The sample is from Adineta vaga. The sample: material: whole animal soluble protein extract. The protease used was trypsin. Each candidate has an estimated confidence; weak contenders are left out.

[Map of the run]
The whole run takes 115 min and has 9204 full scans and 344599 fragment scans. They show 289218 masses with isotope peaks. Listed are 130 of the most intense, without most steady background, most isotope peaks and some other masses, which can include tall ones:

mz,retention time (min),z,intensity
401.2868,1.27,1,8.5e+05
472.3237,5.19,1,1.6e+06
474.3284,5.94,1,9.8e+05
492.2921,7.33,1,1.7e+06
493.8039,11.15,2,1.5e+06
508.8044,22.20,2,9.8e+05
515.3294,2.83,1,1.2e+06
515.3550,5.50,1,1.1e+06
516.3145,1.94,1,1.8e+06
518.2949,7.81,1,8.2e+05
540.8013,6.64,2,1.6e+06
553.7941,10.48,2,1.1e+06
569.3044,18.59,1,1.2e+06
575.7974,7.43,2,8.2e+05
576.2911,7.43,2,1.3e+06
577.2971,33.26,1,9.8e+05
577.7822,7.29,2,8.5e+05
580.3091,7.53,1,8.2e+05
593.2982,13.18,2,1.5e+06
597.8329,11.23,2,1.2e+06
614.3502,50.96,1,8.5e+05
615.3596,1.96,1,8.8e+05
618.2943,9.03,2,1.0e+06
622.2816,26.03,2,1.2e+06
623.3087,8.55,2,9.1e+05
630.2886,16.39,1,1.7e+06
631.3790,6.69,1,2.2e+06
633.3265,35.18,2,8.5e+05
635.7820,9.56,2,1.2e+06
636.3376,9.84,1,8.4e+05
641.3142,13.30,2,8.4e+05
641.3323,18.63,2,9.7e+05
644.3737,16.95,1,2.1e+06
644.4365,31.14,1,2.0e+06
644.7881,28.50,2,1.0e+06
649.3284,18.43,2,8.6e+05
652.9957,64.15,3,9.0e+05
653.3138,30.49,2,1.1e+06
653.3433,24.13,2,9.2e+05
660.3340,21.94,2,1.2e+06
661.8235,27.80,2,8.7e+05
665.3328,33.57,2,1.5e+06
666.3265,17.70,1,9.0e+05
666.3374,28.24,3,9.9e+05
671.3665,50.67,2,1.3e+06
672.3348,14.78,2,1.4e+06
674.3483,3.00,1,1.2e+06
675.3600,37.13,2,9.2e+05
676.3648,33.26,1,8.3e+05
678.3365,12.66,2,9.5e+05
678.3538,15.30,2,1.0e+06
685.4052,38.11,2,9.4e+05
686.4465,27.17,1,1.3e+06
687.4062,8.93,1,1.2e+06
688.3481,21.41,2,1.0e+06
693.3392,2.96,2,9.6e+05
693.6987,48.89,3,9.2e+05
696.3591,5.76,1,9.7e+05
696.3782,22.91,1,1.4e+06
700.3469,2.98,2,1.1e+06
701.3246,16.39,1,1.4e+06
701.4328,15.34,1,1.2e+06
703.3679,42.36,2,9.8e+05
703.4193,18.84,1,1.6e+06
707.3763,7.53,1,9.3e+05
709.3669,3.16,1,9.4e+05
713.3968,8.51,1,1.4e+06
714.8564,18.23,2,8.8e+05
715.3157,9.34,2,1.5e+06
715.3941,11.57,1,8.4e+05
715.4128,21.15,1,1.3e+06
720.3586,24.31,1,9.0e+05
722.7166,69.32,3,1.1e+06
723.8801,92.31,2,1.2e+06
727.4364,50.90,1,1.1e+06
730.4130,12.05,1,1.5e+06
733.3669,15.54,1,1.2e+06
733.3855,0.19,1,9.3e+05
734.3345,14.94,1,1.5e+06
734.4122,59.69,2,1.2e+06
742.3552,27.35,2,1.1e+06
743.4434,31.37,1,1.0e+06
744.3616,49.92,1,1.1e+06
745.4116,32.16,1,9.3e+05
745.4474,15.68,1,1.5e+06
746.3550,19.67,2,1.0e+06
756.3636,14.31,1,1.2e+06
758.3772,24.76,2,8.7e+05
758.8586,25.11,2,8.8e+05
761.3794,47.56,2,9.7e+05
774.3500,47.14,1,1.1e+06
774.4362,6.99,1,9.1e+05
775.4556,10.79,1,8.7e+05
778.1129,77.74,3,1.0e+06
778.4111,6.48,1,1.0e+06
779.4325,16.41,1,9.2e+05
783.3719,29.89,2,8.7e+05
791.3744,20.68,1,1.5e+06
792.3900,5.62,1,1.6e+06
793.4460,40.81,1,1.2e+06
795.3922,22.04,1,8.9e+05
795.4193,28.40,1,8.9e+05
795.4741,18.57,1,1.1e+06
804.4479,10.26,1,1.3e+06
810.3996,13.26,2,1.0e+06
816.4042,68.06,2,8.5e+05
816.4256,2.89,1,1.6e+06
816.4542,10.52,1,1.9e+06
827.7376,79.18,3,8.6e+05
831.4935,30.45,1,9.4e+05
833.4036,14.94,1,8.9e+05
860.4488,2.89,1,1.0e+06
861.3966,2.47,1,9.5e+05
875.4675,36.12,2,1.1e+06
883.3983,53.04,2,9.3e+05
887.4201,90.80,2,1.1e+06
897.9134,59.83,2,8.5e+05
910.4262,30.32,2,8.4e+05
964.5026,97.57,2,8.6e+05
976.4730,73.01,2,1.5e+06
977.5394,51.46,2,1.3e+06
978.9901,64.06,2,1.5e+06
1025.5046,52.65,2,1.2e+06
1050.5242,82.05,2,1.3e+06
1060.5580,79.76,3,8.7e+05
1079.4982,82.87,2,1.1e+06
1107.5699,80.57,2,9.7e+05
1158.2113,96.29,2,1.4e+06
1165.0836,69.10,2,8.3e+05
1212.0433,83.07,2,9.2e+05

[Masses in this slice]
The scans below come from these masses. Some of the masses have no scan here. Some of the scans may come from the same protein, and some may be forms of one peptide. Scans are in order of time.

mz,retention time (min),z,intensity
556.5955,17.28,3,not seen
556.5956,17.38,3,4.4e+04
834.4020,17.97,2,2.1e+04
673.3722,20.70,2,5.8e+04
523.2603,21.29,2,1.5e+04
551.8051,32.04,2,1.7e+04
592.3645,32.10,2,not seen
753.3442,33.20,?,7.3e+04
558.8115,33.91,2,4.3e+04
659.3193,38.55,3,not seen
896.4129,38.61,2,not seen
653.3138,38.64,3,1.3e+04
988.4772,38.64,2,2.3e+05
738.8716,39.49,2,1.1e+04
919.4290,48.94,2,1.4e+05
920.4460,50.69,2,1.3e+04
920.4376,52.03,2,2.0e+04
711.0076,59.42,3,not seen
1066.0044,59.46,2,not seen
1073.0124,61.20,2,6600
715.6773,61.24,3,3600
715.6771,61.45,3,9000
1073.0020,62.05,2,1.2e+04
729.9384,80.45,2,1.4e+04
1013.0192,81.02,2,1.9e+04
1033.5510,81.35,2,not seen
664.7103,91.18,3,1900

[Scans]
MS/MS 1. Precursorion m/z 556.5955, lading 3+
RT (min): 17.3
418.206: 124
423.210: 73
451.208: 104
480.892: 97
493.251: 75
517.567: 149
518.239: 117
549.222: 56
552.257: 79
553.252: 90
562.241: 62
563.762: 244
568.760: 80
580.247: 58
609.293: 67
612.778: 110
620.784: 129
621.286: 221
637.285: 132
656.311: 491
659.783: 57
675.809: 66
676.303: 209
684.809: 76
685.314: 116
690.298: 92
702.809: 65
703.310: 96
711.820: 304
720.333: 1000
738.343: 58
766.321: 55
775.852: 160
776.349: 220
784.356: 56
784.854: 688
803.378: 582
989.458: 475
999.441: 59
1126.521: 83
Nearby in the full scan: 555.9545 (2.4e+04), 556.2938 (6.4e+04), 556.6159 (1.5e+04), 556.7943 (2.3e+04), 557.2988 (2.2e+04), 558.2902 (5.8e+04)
Best match: VEAQNHWFTHNER, 0.99
From: Proteasome subunit alpha type-5 (EDS130_LOCUS77, A0A813MMD0, Adineta ricciae)
Marked peaks: {"418.21": "y3", "451.21": "int(AQNH)", "563.76": "y8++", "620.78": "y9++", "656.31": "y5", "675.81": "y10-H2O++", "676.30": "y10-NH3++", "684.81": "y10++", "685.31": "y10++ iso1", "711.82": "y11-NH3++", "720.33": "y11++", "775.85": "y12-H2O++", "776.35": "y12-H2O++ iso1", "784.85": "y12++", "803.38": "y6", "989.46": "y7", "1126.52": "y8"}

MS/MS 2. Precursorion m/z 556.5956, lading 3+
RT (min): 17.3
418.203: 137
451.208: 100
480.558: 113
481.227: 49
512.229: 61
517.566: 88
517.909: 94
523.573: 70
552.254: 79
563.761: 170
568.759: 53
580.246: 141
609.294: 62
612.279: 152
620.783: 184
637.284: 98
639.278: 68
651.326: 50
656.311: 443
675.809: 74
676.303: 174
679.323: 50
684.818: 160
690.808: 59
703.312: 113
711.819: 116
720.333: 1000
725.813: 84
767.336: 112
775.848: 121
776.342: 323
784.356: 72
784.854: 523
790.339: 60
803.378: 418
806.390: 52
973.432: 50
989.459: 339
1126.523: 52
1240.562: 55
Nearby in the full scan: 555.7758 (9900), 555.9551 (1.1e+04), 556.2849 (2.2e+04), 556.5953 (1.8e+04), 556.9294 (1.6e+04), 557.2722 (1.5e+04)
The same precursor as scan 1 and at about the same time. The peaks in common include that scan's y6, y7, y8, y8++, y9++, y10++, y11++ and y12++.
Best match: VEAQNHWFTHNER, 0.99
From: Proteasome subunit alpha type-5 (EDS130_LOCUS77, A0A813MMD0, Adineta ricciae)
Marked peaks: {"418.20": "y3", "451.21": "int(AQNH)", "480.56": "y11+++", "523.57": "y12+++", "563.76": "y8++", "612.28": "y9-NH3++", "620.78": "y9++", "639.28": "y5-NH3", "651.33": "a6", "656.31": "y5", "675.81": "y10-H2O++", "676.30": "y10-NH3++", "679.32": "b6", "684.82": "y10++", "711.82": "y11-NH3++", "720.33": "y11++", "775.85": "y12-H2O++", "776.34": "y12-NH3++", "784.85": "y12++", "803.38": "y6", "989.46": "y7", "1126.52": "y8", "1240.56": "y9"}

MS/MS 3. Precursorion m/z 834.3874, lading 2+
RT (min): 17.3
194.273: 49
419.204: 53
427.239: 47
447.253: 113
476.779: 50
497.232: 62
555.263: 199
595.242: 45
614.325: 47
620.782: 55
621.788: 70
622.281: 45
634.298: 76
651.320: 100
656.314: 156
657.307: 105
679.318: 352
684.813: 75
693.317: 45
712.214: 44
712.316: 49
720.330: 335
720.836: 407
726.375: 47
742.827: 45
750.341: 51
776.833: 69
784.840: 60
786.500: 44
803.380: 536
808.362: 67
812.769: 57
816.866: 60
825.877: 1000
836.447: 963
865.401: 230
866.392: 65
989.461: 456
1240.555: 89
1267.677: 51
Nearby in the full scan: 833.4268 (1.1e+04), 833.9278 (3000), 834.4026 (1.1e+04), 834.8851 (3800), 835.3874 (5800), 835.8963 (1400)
Same neutral mass as scan 1, in a different charge state and at about the same time. The peaks in common include scan 1's y5, y6, y7, y9++, y10++, y11++ and y12++.
Best match: VEAQNHWFTHNER, 0.99
From: Proteasome subunit alpha type-5 (EDS130_LOCUS77, A0A813MMD0, Adineta ricciae)
Marked peaks: {"555.26": "y4", "620.78": "y9++", "651.32": "a6", "656.31": "y5", "679.32": "b6", "684.81": "y10++", "720.33": "y11++", "720.84": "y11++ iso1", "784.84": "y12++", "803.38": "y6", "825.88": "precursor-NH3++", "865.40": "b7", "989.46": "y7", "1240.56": "y9"}

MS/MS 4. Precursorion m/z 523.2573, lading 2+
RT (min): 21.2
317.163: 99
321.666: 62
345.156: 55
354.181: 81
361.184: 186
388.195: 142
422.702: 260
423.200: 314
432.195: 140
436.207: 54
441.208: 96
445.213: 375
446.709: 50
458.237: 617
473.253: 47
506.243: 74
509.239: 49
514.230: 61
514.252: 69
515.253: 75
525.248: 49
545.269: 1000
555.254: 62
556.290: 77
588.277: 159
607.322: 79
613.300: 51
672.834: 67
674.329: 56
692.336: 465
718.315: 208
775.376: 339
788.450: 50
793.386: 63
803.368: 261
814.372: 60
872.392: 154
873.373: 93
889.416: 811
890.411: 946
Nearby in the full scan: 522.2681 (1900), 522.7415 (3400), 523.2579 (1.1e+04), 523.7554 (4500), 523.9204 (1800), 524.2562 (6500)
Best match: GVNT[Dehydrated]FSPEGR, 0.90
From: Proteasome subunit alpha type-5 (EDS130_LOCUS77, A0A813MMD0, Adineta ricciae)
Marked peaks: {"345.16": "int(NT[Dehydrated]F)", "354.18": "b4", "361.18": "y3", "388.20": "y7++", "436.21": "y8-H2O++", "441.21": "y4-NH3", "445.21": "y8++", "458.24": "y4", "514.25": "precursor-H2O++", "545.27": "y5", "588.28": "b6", "674.33": "y6-H2O", "692.34": "y6", "775.38": "y7", "814.37": "b8", "872.39": "y8-NH3", "889.42": "y8"}

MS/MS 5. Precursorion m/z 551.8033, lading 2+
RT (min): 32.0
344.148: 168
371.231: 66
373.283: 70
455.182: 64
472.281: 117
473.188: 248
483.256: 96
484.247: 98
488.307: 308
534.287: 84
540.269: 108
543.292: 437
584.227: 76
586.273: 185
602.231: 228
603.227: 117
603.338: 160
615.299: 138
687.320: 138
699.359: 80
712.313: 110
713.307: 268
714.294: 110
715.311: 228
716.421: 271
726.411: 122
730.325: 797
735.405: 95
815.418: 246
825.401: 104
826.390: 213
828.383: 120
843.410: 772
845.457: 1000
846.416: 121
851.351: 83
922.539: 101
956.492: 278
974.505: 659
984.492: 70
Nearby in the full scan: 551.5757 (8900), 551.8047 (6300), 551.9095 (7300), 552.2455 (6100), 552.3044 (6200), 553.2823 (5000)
Best match: KEEIDDIIK, 0.99
From: Proteasome subunit alpha type-5 (EDS130_LOCUS77, A0A813MMD0, Adineta ricciae)
Marked peaks: {"344.15": "int(IDD)", "373.28": "y3", "473.19": "int(EIDD)", "488.31": "y4", "543.29": "precursor-NH3++", "603.34": "y5", "615.30": "b5", "712.31": "b6-H2O", "713.31": "b6-NH3", "716.42": "y6", "730.33": "b6", "815.42": "a7", "825.40": "b7-H2O", "826.39": "b7-NH3", "843.41": "b7", "845.46": "y7", "956.49": "b8", "974.51": "y8"}

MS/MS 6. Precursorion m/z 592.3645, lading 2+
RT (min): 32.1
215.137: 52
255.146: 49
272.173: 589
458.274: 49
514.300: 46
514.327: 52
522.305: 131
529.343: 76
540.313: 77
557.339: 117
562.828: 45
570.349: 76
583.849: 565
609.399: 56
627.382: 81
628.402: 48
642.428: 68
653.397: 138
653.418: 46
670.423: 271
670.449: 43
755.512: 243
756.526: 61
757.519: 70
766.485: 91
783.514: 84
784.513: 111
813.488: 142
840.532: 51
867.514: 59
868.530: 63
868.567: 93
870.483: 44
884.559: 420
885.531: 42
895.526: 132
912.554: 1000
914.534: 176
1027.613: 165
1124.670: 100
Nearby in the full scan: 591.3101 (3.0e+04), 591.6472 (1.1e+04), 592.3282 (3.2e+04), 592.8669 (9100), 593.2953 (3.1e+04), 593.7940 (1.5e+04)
Best match: RITSVLIEPR, 0.99
From: Proteasome subunit alpha type-5 (EDS130_LOCUS77, A0A813MMD0, Adineta ricciae)
Marked peaks: {"255.15": "y2-NH3", "272.17": "y2", "458.27": "b4", "514.30": "y4", "540.31": "b5-NH3", "557.34": "b5", "583.85": "precursor-NH3++", "627.38": "y5", "642.43": "a6", "653.40": "b6-NH3", "670.42": "b6", "755.51": "a7", "766.49": "b7-NH3", "783.51": "b7", "813.49": "y7", "884.56": "a8", "895.53": "b8-NH3", "912.55": "b8", "914.53": "y8", "1027.61": "y9"}

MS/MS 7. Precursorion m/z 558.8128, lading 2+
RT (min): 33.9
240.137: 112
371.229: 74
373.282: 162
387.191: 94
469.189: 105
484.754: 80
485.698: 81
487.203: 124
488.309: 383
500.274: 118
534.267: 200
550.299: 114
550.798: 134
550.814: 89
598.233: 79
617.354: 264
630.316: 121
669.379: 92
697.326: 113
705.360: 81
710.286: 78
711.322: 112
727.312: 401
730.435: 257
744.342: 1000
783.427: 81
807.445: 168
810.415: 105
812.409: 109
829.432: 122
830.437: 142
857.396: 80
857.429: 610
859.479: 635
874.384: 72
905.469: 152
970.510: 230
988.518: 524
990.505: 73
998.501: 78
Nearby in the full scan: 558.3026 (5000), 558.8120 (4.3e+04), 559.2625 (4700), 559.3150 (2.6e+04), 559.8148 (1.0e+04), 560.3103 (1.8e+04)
Best match: no reliable match

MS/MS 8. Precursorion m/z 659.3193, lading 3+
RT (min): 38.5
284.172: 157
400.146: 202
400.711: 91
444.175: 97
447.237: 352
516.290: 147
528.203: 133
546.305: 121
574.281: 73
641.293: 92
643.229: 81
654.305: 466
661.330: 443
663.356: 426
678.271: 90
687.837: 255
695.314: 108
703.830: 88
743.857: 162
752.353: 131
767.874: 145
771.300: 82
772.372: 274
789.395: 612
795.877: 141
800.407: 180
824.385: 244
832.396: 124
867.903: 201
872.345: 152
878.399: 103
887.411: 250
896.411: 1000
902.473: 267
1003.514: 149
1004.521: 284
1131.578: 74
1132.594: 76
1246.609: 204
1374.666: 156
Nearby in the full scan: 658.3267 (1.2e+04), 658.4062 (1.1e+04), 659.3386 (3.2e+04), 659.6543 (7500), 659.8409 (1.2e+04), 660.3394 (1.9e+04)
Best match: AIGSGSEGADQTLQDVYHK, 0.99
From: Proteasome subunit alpha type-5 (EDS130_LOCUS77, A0A813MMD0, Adineta ricciae)
Marked peaks: {"284.17": "y2", "447.24": "y3", "546.31": "y4", "641.29": "b8-H2O", "661.33": "y5", "687.84": "y12++", "752.35": "y13++", "772.37": "y6-NH3", "789.40": "y6", "795.88": "y14++", "824.39": "y15++", "867.90": "y16++", "887.41": "y17-H2O++", "896.41": "y17++", "902.47": "y7", "1003.51": "y8", "1131.58": "y9", "1246.61": "y10", "1374.67": "y12"}

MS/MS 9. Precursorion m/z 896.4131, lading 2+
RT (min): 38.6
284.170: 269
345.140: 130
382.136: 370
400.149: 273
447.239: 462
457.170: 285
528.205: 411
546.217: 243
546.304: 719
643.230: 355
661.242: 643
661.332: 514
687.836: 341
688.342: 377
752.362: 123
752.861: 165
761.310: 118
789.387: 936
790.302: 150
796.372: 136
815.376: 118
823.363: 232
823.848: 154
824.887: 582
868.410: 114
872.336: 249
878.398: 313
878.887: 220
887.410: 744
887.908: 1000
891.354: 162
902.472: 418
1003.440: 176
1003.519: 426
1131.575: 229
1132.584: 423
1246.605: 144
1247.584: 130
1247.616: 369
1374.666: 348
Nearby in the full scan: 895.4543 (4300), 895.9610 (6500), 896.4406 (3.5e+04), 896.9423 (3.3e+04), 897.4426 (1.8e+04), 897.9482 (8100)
Compared with scan 8, the neutral mass is about 184.12 Da lighter. Recurring here: scan 8's y6, y7, y8, y9, y10, y12, y12++ and y13++.
Best match: GSGSEGADQTLQDVYHK, 0.99
From: Proteasome subunit alpha type-5 (EDS130_LOCUS77, A0A813MMD0, Adineta ricciae)
Marked peaks: {"284.17": "y2", "345.14": "int(DQT)", "400.15": "b5-H2O", "447.24": "y3", "457.17": "b6-H2O", "528.21": "b7-H2O", "546.22": "b7", "546.30": "y4", "643.23": "b8-H2O", "661.24": "b8", "661.33": "y5", "687.84": "y12++", "688.34": "y12++ iso1", "752.36": "y13++", "752.86": "y13++ iso1", "789.39": "y6", "815.38": "y15-H2O++", "823.36": "b16++", "872.34": "b10-H2O", "887.41": "precursor-H2O++", "887.91": "precursor-NH3++", "902.47": "y7", "1003.44": "b11", "1003.52": "y8", "1131.58": "y9", "1246.61": "y10", "1374.67": "y12"}

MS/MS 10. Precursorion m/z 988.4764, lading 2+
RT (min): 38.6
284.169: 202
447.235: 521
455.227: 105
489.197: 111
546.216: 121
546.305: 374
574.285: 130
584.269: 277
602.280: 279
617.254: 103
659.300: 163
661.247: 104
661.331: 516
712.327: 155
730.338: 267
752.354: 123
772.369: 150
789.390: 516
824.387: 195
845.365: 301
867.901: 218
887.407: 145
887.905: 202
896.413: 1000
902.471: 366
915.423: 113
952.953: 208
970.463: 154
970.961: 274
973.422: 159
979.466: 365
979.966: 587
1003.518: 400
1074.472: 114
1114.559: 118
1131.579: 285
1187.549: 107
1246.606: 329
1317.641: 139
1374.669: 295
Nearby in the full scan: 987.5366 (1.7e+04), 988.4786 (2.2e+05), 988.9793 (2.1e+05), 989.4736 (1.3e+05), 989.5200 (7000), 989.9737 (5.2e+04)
The same neutral mass as scan 8, in a different charge state and at about the same time. The peaks in common include scan 8's y8, y9, y10, y12, y13++, y15++, y16++ and y17++.
Best match: AIGSGSEGADQTLQDVYHK, 0.99
From: Proteasome subunit alpha type-5 (EDS130_LOCUS77, A0A813MMD0, Adineta ricciae)
Marked peaks: {"284.17": "y2", "447.24": "y3", "455.23": "b6-H2O", "546.31": "y4", "574.29": "a7", "584.27": "b7-H2O", "602.28": "b7", "659.30": "b8", "661.33": "y5", "712.33": "b9-H2O", "730.34": "b9", "752.35": "y13++", "772.37": "y6-NH3", "789.39": "y6", "824.39": "y15++", "845.37": "b10", "867.90": "y16++", "887.41": "y17-H2O++", "887.91": "y17-NH3++", "896.41": "y17++", "902.47": "y7", "915.42": "b18++", "952.95": "y18++", "973.42": "b11", "979.47": "precursor-H2O++", "979.97": "precursor-NH3++", "1003.52": "y8", "1074.47": "b12", "1114.56": "y9-NH3", "1131.58": "y9", "1187.55": "b13", "1246.61": "y10", "1317.64": "y11", "1374.67": "y12"}

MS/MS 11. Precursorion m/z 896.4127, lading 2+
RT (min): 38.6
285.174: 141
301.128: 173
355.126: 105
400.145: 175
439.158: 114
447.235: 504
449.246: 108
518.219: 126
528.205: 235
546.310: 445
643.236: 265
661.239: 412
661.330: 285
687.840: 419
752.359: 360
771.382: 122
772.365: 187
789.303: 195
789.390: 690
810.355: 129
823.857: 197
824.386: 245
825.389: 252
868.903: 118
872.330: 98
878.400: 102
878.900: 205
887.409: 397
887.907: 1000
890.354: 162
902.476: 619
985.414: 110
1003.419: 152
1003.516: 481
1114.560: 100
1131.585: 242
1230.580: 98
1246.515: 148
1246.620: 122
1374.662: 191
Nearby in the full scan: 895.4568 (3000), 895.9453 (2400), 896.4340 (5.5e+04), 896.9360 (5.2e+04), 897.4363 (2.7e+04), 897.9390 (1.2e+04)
The same precursor as scan 9 and at about the same time. The peaks in common include that scan's y6, y7, y8, y9, y10, y12, y12++ and y13++.
Best match: GSGSEGADQTLQDVYHK, 0.99
From: Proteasome subunit alpha type-5 (EDS130_LOCUS77, A0A813MMD0, Adineta ricciae)
Marked peaks: {"301.13": "int(YH)", "400.15": "b5-H2O", "447.24": "y3", "528.21": "b7-H2O", "546.31": "y4", "643.24": "b8-H2O", "661.24": "b8", "661.33": "y5", "687.84": "y12++", "752.36": "y13++", "771.38": "y6-H2O", "772.37": "y6-NH3", "789.30": "b9", "789.39": "y6", "824.39": "y15++", "872.33": "b10-H2O", "887.41": "precursor-H2O++", "887.91": "precursor-NH3++", "890.35": "b10", "902.48": "y7", "985.41": "b11-H2O", "1003.42": "b11", "1003.52": "y8", "1114.56": "y9-NH3", "1131.59": "y9", "1246.52": "b13", "1246.62": "y10", "1374.66": "y12"}

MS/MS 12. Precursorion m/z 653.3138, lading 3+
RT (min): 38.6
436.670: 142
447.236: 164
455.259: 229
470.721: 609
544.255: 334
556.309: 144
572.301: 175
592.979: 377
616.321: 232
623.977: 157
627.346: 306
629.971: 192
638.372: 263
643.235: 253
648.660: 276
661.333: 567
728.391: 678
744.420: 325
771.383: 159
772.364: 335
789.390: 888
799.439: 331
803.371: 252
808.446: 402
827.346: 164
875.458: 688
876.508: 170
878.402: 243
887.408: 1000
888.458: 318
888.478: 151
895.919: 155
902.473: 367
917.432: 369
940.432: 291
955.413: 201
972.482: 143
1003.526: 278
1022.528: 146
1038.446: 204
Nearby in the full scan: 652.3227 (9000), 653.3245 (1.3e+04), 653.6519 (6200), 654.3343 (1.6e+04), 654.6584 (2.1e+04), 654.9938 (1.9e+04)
Best match: AIGS[Dehydrated]GSEGADQTLQDVYHK, 0.10; alternatively AIGSGS[Dehydrated]EGADQTLQDVYHK, 0.10; alternatively AIGSGSEGAD[Dehydrated]QTLQDVYHK, 0.10; alternatively AIGSGSE[Dehydrated]GADQTLQDVYHK, 0.05
From: Proteasome subunit alpha type-5 (EDS130_LOCUS77, A0A813MMD0, Adineta ricciae), if the peptide is right
Marked peaks for the first candidate: {"447.24": "y3", "661.33": "y5", "771.38": "y6-H2O", "772.36": "y6-NH3", "789.39": "y6", "827.35": "b10", "878.40": "y17-H2O++", "887.41": "y17++", "902.47": "y7", "955.41": "b11", "1003.53": "y8", "1038.45": "b12-H2O"}

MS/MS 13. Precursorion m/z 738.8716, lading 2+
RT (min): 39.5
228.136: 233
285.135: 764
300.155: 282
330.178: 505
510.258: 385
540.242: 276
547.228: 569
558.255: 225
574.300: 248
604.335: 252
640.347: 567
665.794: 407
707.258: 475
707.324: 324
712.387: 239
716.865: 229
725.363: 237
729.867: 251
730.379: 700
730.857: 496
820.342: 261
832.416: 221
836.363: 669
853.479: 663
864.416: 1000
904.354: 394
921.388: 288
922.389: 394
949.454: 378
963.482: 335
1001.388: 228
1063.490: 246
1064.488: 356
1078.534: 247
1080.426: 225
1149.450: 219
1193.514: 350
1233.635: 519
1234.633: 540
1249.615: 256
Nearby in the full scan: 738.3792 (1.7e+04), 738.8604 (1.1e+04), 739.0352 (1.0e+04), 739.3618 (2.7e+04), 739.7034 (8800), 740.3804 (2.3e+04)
Best match: LNATNVEMATVDAK, 0.90
From: Proteasome subunit alpha type-5 (EDS130_LOCUS77, A0A813MMD0, Adineta ricciae)
Marked peaks: {"228.14": "b2", "604.34": "y6", "729.87": "precursor-H2O++", "864.42": "y8", "963.48": "y9", "1249.62": "y12"}

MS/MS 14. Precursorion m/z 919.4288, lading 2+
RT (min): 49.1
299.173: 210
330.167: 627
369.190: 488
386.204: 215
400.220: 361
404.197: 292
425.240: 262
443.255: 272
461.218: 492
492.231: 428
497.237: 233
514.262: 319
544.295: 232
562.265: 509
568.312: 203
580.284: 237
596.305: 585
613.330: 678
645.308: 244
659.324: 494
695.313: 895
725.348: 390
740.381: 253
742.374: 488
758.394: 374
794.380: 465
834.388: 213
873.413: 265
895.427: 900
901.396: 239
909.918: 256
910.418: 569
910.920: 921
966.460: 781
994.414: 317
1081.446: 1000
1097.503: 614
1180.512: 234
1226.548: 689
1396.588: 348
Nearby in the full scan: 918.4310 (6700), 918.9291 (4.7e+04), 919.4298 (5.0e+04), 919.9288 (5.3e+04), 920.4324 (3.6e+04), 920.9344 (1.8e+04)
Best match: no peptide assigned

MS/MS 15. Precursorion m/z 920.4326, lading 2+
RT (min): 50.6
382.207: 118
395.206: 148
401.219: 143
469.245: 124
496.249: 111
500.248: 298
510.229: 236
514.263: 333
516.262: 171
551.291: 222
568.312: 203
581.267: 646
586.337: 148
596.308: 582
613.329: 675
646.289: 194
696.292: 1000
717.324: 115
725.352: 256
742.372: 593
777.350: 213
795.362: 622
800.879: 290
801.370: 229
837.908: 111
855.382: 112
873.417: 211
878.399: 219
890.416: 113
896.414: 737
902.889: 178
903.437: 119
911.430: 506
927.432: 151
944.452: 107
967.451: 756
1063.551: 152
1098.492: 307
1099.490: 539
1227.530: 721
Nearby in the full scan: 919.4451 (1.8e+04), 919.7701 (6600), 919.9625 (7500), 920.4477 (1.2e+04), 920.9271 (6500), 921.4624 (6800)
Best match: LNATNVEMATVDAN[Deamidated]GYR, 0.98
From: a variant or close relative of Proteasome subunit alpha type-5 (EDS130_LOCUS77, A0A813MMD0, Adineta ricciae)
Marked peaks: {"382.21": "b4-H2O", "395.21": "y3", "496.25": "b5-H2O", "510.23": "y4", "514.26": "b5", "581.27": "y5", "596.31": "b6-NH3", "613.33": "b6", "696.29": "y6", "725.35": "b7-NH3", "742.37": "b7", "777.35": "y7-H2O", "795.36": "y7", "855.38": "y16-NH3++", "873.42": "b8", "878.40": "y8-H2O", "896.41": "y8", "911.43": "precursor-H2O++", "927.43": "b9-NH3", "944.45": "b9", "967.45": "y9", "1098.49": "y10", "1227.53": "y11"}

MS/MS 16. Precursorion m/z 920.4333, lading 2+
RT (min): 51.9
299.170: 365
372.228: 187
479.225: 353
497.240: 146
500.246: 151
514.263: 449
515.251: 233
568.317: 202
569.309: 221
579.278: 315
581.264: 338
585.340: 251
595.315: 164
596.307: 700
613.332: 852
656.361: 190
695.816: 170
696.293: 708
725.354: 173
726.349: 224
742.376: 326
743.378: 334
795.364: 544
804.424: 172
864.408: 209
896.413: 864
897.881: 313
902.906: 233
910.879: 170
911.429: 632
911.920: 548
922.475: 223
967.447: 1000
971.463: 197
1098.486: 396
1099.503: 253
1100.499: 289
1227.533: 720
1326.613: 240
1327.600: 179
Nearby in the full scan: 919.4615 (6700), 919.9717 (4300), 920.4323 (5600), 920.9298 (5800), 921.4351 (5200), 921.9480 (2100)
Same precursor as scan 15. Recurring here: that scan's b7, y5, y6, y7, y8, y9, y10 and y11.
Best match: LNATNVEMATVDAN[Deamidated]GYR, 0.90
From: a variant or close relative of Proteasome subunit alpha type-5 (EDS130_LOCUS77, A0A813MMD0, Adineta ricciae)
Marked peaks: {"299.17": "b3", "497.24": "b5-NH3", "514.26": "b5", "581.26": "y5", "585.34": "a6", "595.32": "b6-H2O", "596.31": "b6-NH3", "613.33": "b6", "696.29": "y6", "725.35": "b7-NH3", "742.38": "b7", "795.36": "y7", "896.41": "y8", "911.43": "precursor-H2O++", "911.92": "precursor-NH3++", "967.45": "y9", "1098.49": "y10", "1227.53": "y11", "1326.61": "y12"}

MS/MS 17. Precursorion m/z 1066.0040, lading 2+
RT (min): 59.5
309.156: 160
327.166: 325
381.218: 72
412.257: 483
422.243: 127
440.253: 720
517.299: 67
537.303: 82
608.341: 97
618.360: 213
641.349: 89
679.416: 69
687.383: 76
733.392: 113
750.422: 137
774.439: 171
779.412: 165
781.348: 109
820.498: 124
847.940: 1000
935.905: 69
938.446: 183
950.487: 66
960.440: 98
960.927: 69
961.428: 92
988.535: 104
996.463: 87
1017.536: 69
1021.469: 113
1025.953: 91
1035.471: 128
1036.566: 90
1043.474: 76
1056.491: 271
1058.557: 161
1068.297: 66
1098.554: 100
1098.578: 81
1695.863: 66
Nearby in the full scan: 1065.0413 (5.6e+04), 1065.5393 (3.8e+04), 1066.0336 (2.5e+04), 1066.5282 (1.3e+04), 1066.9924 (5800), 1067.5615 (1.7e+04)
Best match: IVEIDAHC[Carbamidomethyl]GC[Carbamidomethyl]AMSGLIADAK, 0.90
From: a variant or close relative of Proteasome subunit alpha type-5 (EDS130_LOCUS77, A0A813MMD0, Adineta ricciae)
Marked peaks: {"517.30": "y5", "641.35": "b6", "774.44": "y8", "781.35": "y15++", "938.45": "b8"}

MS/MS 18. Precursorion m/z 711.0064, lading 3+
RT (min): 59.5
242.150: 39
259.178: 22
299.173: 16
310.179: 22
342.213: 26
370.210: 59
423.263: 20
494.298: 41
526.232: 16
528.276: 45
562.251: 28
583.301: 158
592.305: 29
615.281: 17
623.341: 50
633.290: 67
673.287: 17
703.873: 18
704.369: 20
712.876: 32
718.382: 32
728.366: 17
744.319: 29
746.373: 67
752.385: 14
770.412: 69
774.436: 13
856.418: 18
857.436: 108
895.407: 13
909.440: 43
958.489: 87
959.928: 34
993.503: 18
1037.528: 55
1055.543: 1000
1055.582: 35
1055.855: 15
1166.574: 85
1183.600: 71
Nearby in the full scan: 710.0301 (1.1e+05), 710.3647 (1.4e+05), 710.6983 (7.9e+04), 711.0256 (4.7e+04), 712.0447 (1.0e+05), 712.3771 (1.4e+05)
Best match: IVEIDAHC[Carbamidomethyl]GC[Carbamidomethyl]AMSGLIADAK, 0.60
From: a variant or close relative of Proteasome subunit alpha type-5 (EDS130_LOCUS77, A0A813MMD0, Adineta ricciae), if the peptide is right
Marked peaks: {"623.34": "b6-H2O", "774.44": "y8", "895.41": "y17++", "958.49": "y10-H2O", "959.93": "y18++"}

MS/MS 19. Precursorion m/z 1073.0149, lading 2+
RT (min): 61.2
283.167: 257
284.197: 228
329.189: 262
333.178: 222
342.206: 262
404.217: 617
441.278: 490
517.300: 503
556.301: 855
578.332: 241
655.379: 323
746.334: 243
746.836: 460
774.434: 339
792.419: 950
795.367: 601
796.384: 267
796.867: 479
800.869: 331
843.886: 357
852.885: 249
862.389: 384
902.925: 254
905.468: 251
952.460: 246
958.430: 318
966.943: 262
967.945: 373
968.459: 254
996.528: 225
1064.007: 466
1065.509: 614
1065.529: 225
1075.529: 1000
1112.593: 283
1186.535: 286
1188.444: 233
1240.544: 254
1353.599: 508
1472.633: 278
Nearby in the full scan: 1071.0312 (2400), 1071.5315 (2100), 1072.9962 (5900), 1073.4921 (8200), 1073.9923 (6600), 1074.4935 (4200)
Best match: unidentified

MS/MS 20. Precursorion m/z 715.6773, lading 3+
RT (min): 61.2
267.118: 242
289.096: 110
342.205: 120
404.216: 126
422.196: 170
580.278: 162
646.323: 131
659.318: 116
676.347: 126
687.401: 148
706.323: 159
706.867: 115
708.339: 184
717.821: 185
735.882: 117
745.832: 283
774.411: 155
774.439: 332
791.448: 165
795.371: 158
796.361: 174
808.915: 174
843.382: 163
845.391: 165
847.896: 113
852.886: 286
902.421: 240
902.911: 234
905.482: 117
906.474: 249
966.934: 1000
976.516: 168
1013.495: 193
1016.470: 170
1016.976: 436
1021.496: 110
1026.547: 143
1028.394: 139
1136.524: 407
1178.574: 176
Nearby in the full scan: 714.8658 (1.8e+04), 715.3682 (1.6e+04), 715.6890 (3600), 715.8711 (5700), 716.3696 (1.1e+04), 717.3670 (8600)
Best match: unassigned

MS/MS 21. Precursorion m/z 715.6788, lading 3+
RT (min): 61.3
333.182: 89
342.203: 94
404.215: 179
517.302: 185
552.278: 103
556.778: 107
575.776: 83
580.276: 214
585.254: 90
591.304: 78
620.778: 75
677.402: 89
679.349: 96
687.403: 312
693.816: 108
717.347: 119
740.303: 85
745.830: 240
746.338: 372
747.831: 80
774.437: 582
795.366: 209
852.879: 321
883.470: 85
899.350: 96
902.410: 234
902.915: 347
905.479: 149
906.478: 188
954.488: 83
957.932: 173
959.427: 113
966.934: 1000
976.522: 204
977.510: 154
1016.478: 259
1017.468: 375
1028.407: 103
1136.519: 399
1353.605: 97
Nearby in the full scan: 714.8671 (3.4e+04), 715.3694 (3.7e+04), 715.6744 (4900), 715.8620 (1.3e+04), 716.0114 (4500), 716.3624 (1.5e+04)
Best match: unassigned

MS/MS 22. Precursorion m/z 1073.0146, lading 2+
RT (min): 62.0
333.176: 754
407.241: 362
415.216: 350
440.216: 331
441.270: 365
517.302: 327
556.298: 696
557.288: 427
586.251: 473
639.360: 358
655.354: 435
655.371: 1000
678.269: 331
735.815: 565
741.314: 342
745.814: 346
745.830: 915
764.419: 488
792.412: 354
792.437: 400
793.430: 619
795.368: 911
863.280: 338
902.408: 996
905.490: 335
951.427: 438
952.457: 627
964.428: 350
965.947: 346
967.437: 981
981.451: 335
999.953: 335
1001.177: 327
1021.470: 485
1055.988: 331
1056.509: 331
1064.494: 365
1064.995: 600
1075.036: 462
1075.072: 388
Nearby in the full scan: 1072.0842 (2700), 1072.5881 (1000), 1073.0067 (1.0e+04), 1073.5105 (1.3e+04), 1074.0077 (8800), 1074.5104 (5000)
Best match: unassigned

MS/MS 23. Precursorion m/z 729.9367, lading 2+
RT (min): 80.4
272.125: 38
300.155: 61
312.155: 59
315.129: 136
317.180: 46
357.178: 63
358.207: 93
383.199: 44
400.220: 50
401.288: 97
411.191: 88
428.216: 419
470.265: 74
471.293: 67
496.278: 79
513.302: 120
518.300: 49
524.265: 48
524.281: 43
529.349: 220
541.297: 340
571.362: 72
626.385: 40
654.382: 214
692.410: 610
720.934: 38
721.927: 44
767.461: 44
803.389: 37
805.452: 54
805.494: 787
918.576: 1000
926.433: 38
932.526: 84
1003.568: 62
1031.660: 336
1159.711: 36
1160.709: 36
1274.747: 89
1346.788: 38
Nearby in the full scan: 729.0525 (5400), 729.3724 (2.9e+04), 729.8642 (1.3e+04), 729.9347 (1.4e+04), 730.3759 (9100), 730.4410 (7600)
Best match: IADQIILYQIIR, 0.99
From: Proteasome assembly chaperone 4 (EDS130_LOCUS4227, A0A813RSD6, Adineta ricciae)
Marked peaks: {"300.16": "b3", "315.13": "int(ADQ)", "357.18": "int(DQI)", "400.22": "a4", "401.29": "y3", "411.19": "b4-NH3", "428.22": "b4", "513.30": "a5", "518.30": "int(ILYQ)", "524.27": "b5-NH3", "529.35": "y4", "541.30": "b5", "626.39": "a6", "654.38": "b6", "692.41": "y5", "720.93": "precursor-H2O++", "767.46": "b7", "805.49": "y6", "918.58": "y7", "1031.66": "y8", "1159.71": "y9", "1160.71": "y9 iso1", "1274.75": "y10"}

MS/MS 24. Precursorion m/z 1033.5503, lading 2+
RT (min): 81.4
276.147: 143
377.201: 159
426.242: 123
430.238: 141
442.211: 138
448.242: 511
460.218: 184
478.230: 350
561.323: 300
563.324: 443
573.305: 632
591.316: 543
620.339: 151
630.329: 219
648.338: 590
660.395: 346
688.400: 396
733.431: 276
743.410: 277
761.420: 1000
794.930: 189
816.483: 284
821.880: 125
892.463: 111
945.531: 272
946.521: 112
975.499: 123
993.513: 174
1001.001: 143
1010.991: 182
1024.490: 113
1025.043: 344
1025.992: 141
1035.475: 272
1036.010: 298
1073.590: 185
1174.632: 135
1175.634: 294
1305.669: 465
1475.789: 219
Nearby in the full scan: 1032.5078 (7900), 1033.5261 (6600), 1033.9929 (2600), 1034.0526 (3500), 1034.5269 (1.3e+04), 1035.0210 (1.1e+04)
Best match: FGTTAIGIMTQEGVVLATEK, 0.99
From: a variant or close relative of Proteasome subunit alpha type-5 (EDS130_LOCUS77, A0A813MMD0, Adineta ricciae)
Marked peaks: {"377.20": "y3", "430.24": "y4-H2O", "448.24": "y4", "460.22": "b5-H2O", "478.23": "b5", "561.32": "y5", "563.32": "a6", "573.31": "b6-H2O", "591.32": "b6", "620.34": "a7", "630.33": "b7-H2O", "648.34": "b7", "660.40": "y6", "733.43": "a8", "743.41": "b8-H2O", "761.42": "b8", "794.93": "y15++", "816.48": "y8", "892.46": "b9", "945.53": "y9", "975.50": "b10-H2O", "993.51": "b10", "1025.04": "precursor-NH3++", "1073.59": "y10", "1174.63": "y11", "1305.67": "y12", "1475.79": "y14"}

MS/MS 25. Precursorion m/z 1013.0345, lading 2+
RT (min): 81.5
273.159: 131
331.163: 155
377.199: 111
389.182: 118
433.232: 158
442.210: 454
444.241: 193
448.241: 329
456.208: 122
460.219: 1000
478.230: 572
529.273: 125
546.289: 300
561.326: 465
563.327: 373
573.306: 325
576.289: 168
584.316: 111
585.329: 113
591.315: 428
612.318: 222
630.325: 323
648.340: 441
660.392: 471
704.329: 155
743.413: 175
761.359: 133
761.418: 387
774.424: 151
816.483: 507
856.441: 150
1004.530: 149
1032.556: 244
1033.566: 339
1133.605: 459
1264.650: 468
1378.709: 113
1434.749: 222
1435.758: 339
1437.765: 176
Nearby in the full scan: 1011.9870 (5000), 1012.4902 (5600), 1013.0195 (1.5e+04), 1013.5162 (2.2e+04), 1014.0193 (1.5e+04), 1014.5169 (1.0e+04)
Best match: FGTTAIGIMTSEGVVLATEK, 0.99
From: Proteasome subunit alpha type-5 (EDS130_LOCUS77, A0A813MMD0, Adineta ricciae)
Marked peaks: {"331.16": "int(GTTA)", "377.20": "y3", "389.18": "b4-H2O", "448.24": "y4", "460.22": "b5-H2O", "478.23": "b5", "561.33": "y5", "573.31": "b6-H2O", "591.32": "b6", "630.33": "b7-H2O", "648.34": "b7", "660.39": "y6", "743.41": "b8-H2O", "761.42": "b8", "774.42": "y15++", "816.48": "y8", "1004.53": "precursor-NH3++", "1032.56": "y10", "1133.61": "y11", "1264.65": "y12", "1434.75": "y14", "1435.76": "y14 iso1"}

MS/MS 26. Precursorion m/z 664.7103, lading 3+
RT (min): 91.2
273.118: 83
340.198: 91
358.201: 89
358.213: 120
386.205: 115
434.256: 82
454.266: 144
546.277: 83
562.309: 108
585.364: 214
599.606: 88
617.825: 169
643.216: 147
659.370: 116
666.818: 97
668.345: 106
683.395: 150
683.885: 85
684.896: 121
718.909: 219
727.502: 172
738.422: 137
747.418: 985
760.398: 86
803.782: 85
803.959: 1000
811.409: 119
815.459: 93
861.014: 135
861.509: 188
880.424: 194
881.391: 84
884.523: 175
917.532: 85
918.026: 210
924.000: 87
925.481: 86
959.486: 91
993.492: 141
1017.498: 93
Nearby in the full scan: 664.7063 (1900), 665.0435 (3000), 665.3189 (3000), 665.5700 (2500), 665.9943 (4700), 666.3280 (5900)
Best match: unidentified

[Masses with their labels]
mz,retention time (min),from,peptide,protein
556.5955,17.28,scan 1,VEAQNHWFTHNER,Proteasome subunit alpha type-5 (A0A813MMD0)
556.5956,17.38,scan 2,VEAQNHWFTHNER,Proteasome subunit alpha type-5 (A0A813MMD0)
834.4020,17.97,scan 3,VEAQNHWFTHNER,Proteasome subunit alpha type-5 (A0A813MMD0)
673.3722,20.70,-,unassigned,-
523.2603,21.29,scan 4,GVNT[Dehydrated]FSPEGR,Proteasome subunit alpha type-5 (A0A813MMD0)
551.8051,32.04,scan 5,KEEIDDIIK,Proteasome subunit alpha type-5 (A0A813MMD0)
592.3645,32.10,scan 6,RITSVLIEPR,Proteasome subunit alpha type-5 (A0A813MMD0)
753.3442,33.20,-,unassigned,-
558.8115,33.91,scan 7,unassigned,-
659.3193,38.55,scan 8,AIGSGSEGADQTLQDVYHK,Proteasome subunit alpha type-5 (A0A813MMD0)
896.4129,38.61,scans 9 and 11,GSGSEGADQTLQDVYHK,Proteasome subunit alpha type-5 (A0A813MMD0)
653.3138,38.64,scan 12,AIGS[Dehydrated]GSEGADQTLQDVYHK (only a guess),"Proteasome subunit alpha type-5 (A0A813MMD0), if the peptide is right"
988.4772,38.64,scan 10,AIGSGSEGADQTLQDVYHK,Proteasome subunit alpha type-5 (A0A813MMD0)
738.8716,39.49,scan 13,LNATNVEMATVDAK,Proteasome subunit alpha type-5 (A0A813MMD0)
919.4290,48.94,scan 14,unassigned,-
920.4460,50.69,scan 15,LNATNVEMATVDAN[Deamidated]GYR,a variant or close relative of Proteasome subunit alpha type-5 (A0A813MMD0)
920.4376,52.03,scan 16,LNATNVEMATVDAN[Deamidated]GYR,a variant or close relative of Proteasome subunit alpha type-5 (A0A813MMD0)
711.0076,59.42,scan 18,IVEIDAHC[Carbamidomethyl]GC[Carbamidomethyl]AMSGLIADAK (uncertain),"a variant or close relative of Proteasome subunit alpha type-5 (A0A813MMD0), if the peptide is right"
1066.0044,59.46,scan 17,IVEIDAHC[Carbamidomethyl]GC[Carbamidomethyl]AMSGLIADAK,a variant or close relative of Proteasome subunit alpha type-5 (A0A813MMD0)
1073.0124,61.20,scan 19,unassigned,-
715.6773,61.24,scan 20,unassigned,-
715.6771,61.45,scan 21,unassigned,-
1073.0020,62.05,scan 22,unassigned,-
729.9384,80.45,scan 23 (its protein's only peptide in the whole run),IADQIILYQIIR,Proteasome assembly chaperone 4 (A0A813RSD6) (rests on one peptide)
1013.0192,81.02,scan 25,FGTTAIGIMTSEGVVLATEK,Proteasome subunit alpha type-5 (A0A813MMD0)
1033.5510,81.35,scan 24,FGTTAIGIMTQEGVVLATEK,a variant or close relative of Proteasome subunit alpha type-5 (A0A813MMD0)
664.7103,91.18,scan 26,unassigned,-

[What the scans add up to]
- Scans 1, 2, 3, 4, 5, 6, 8, 9, 10, 11, 13, 15, 16, 17, 24 and 25: 11 peptides of Proteasome subunit alpha type-5 (EDS130_LOCUS77, A0A813MMD0, Adineta ricciae) or of its close relatives. Scans 12 and 18 may belong here too.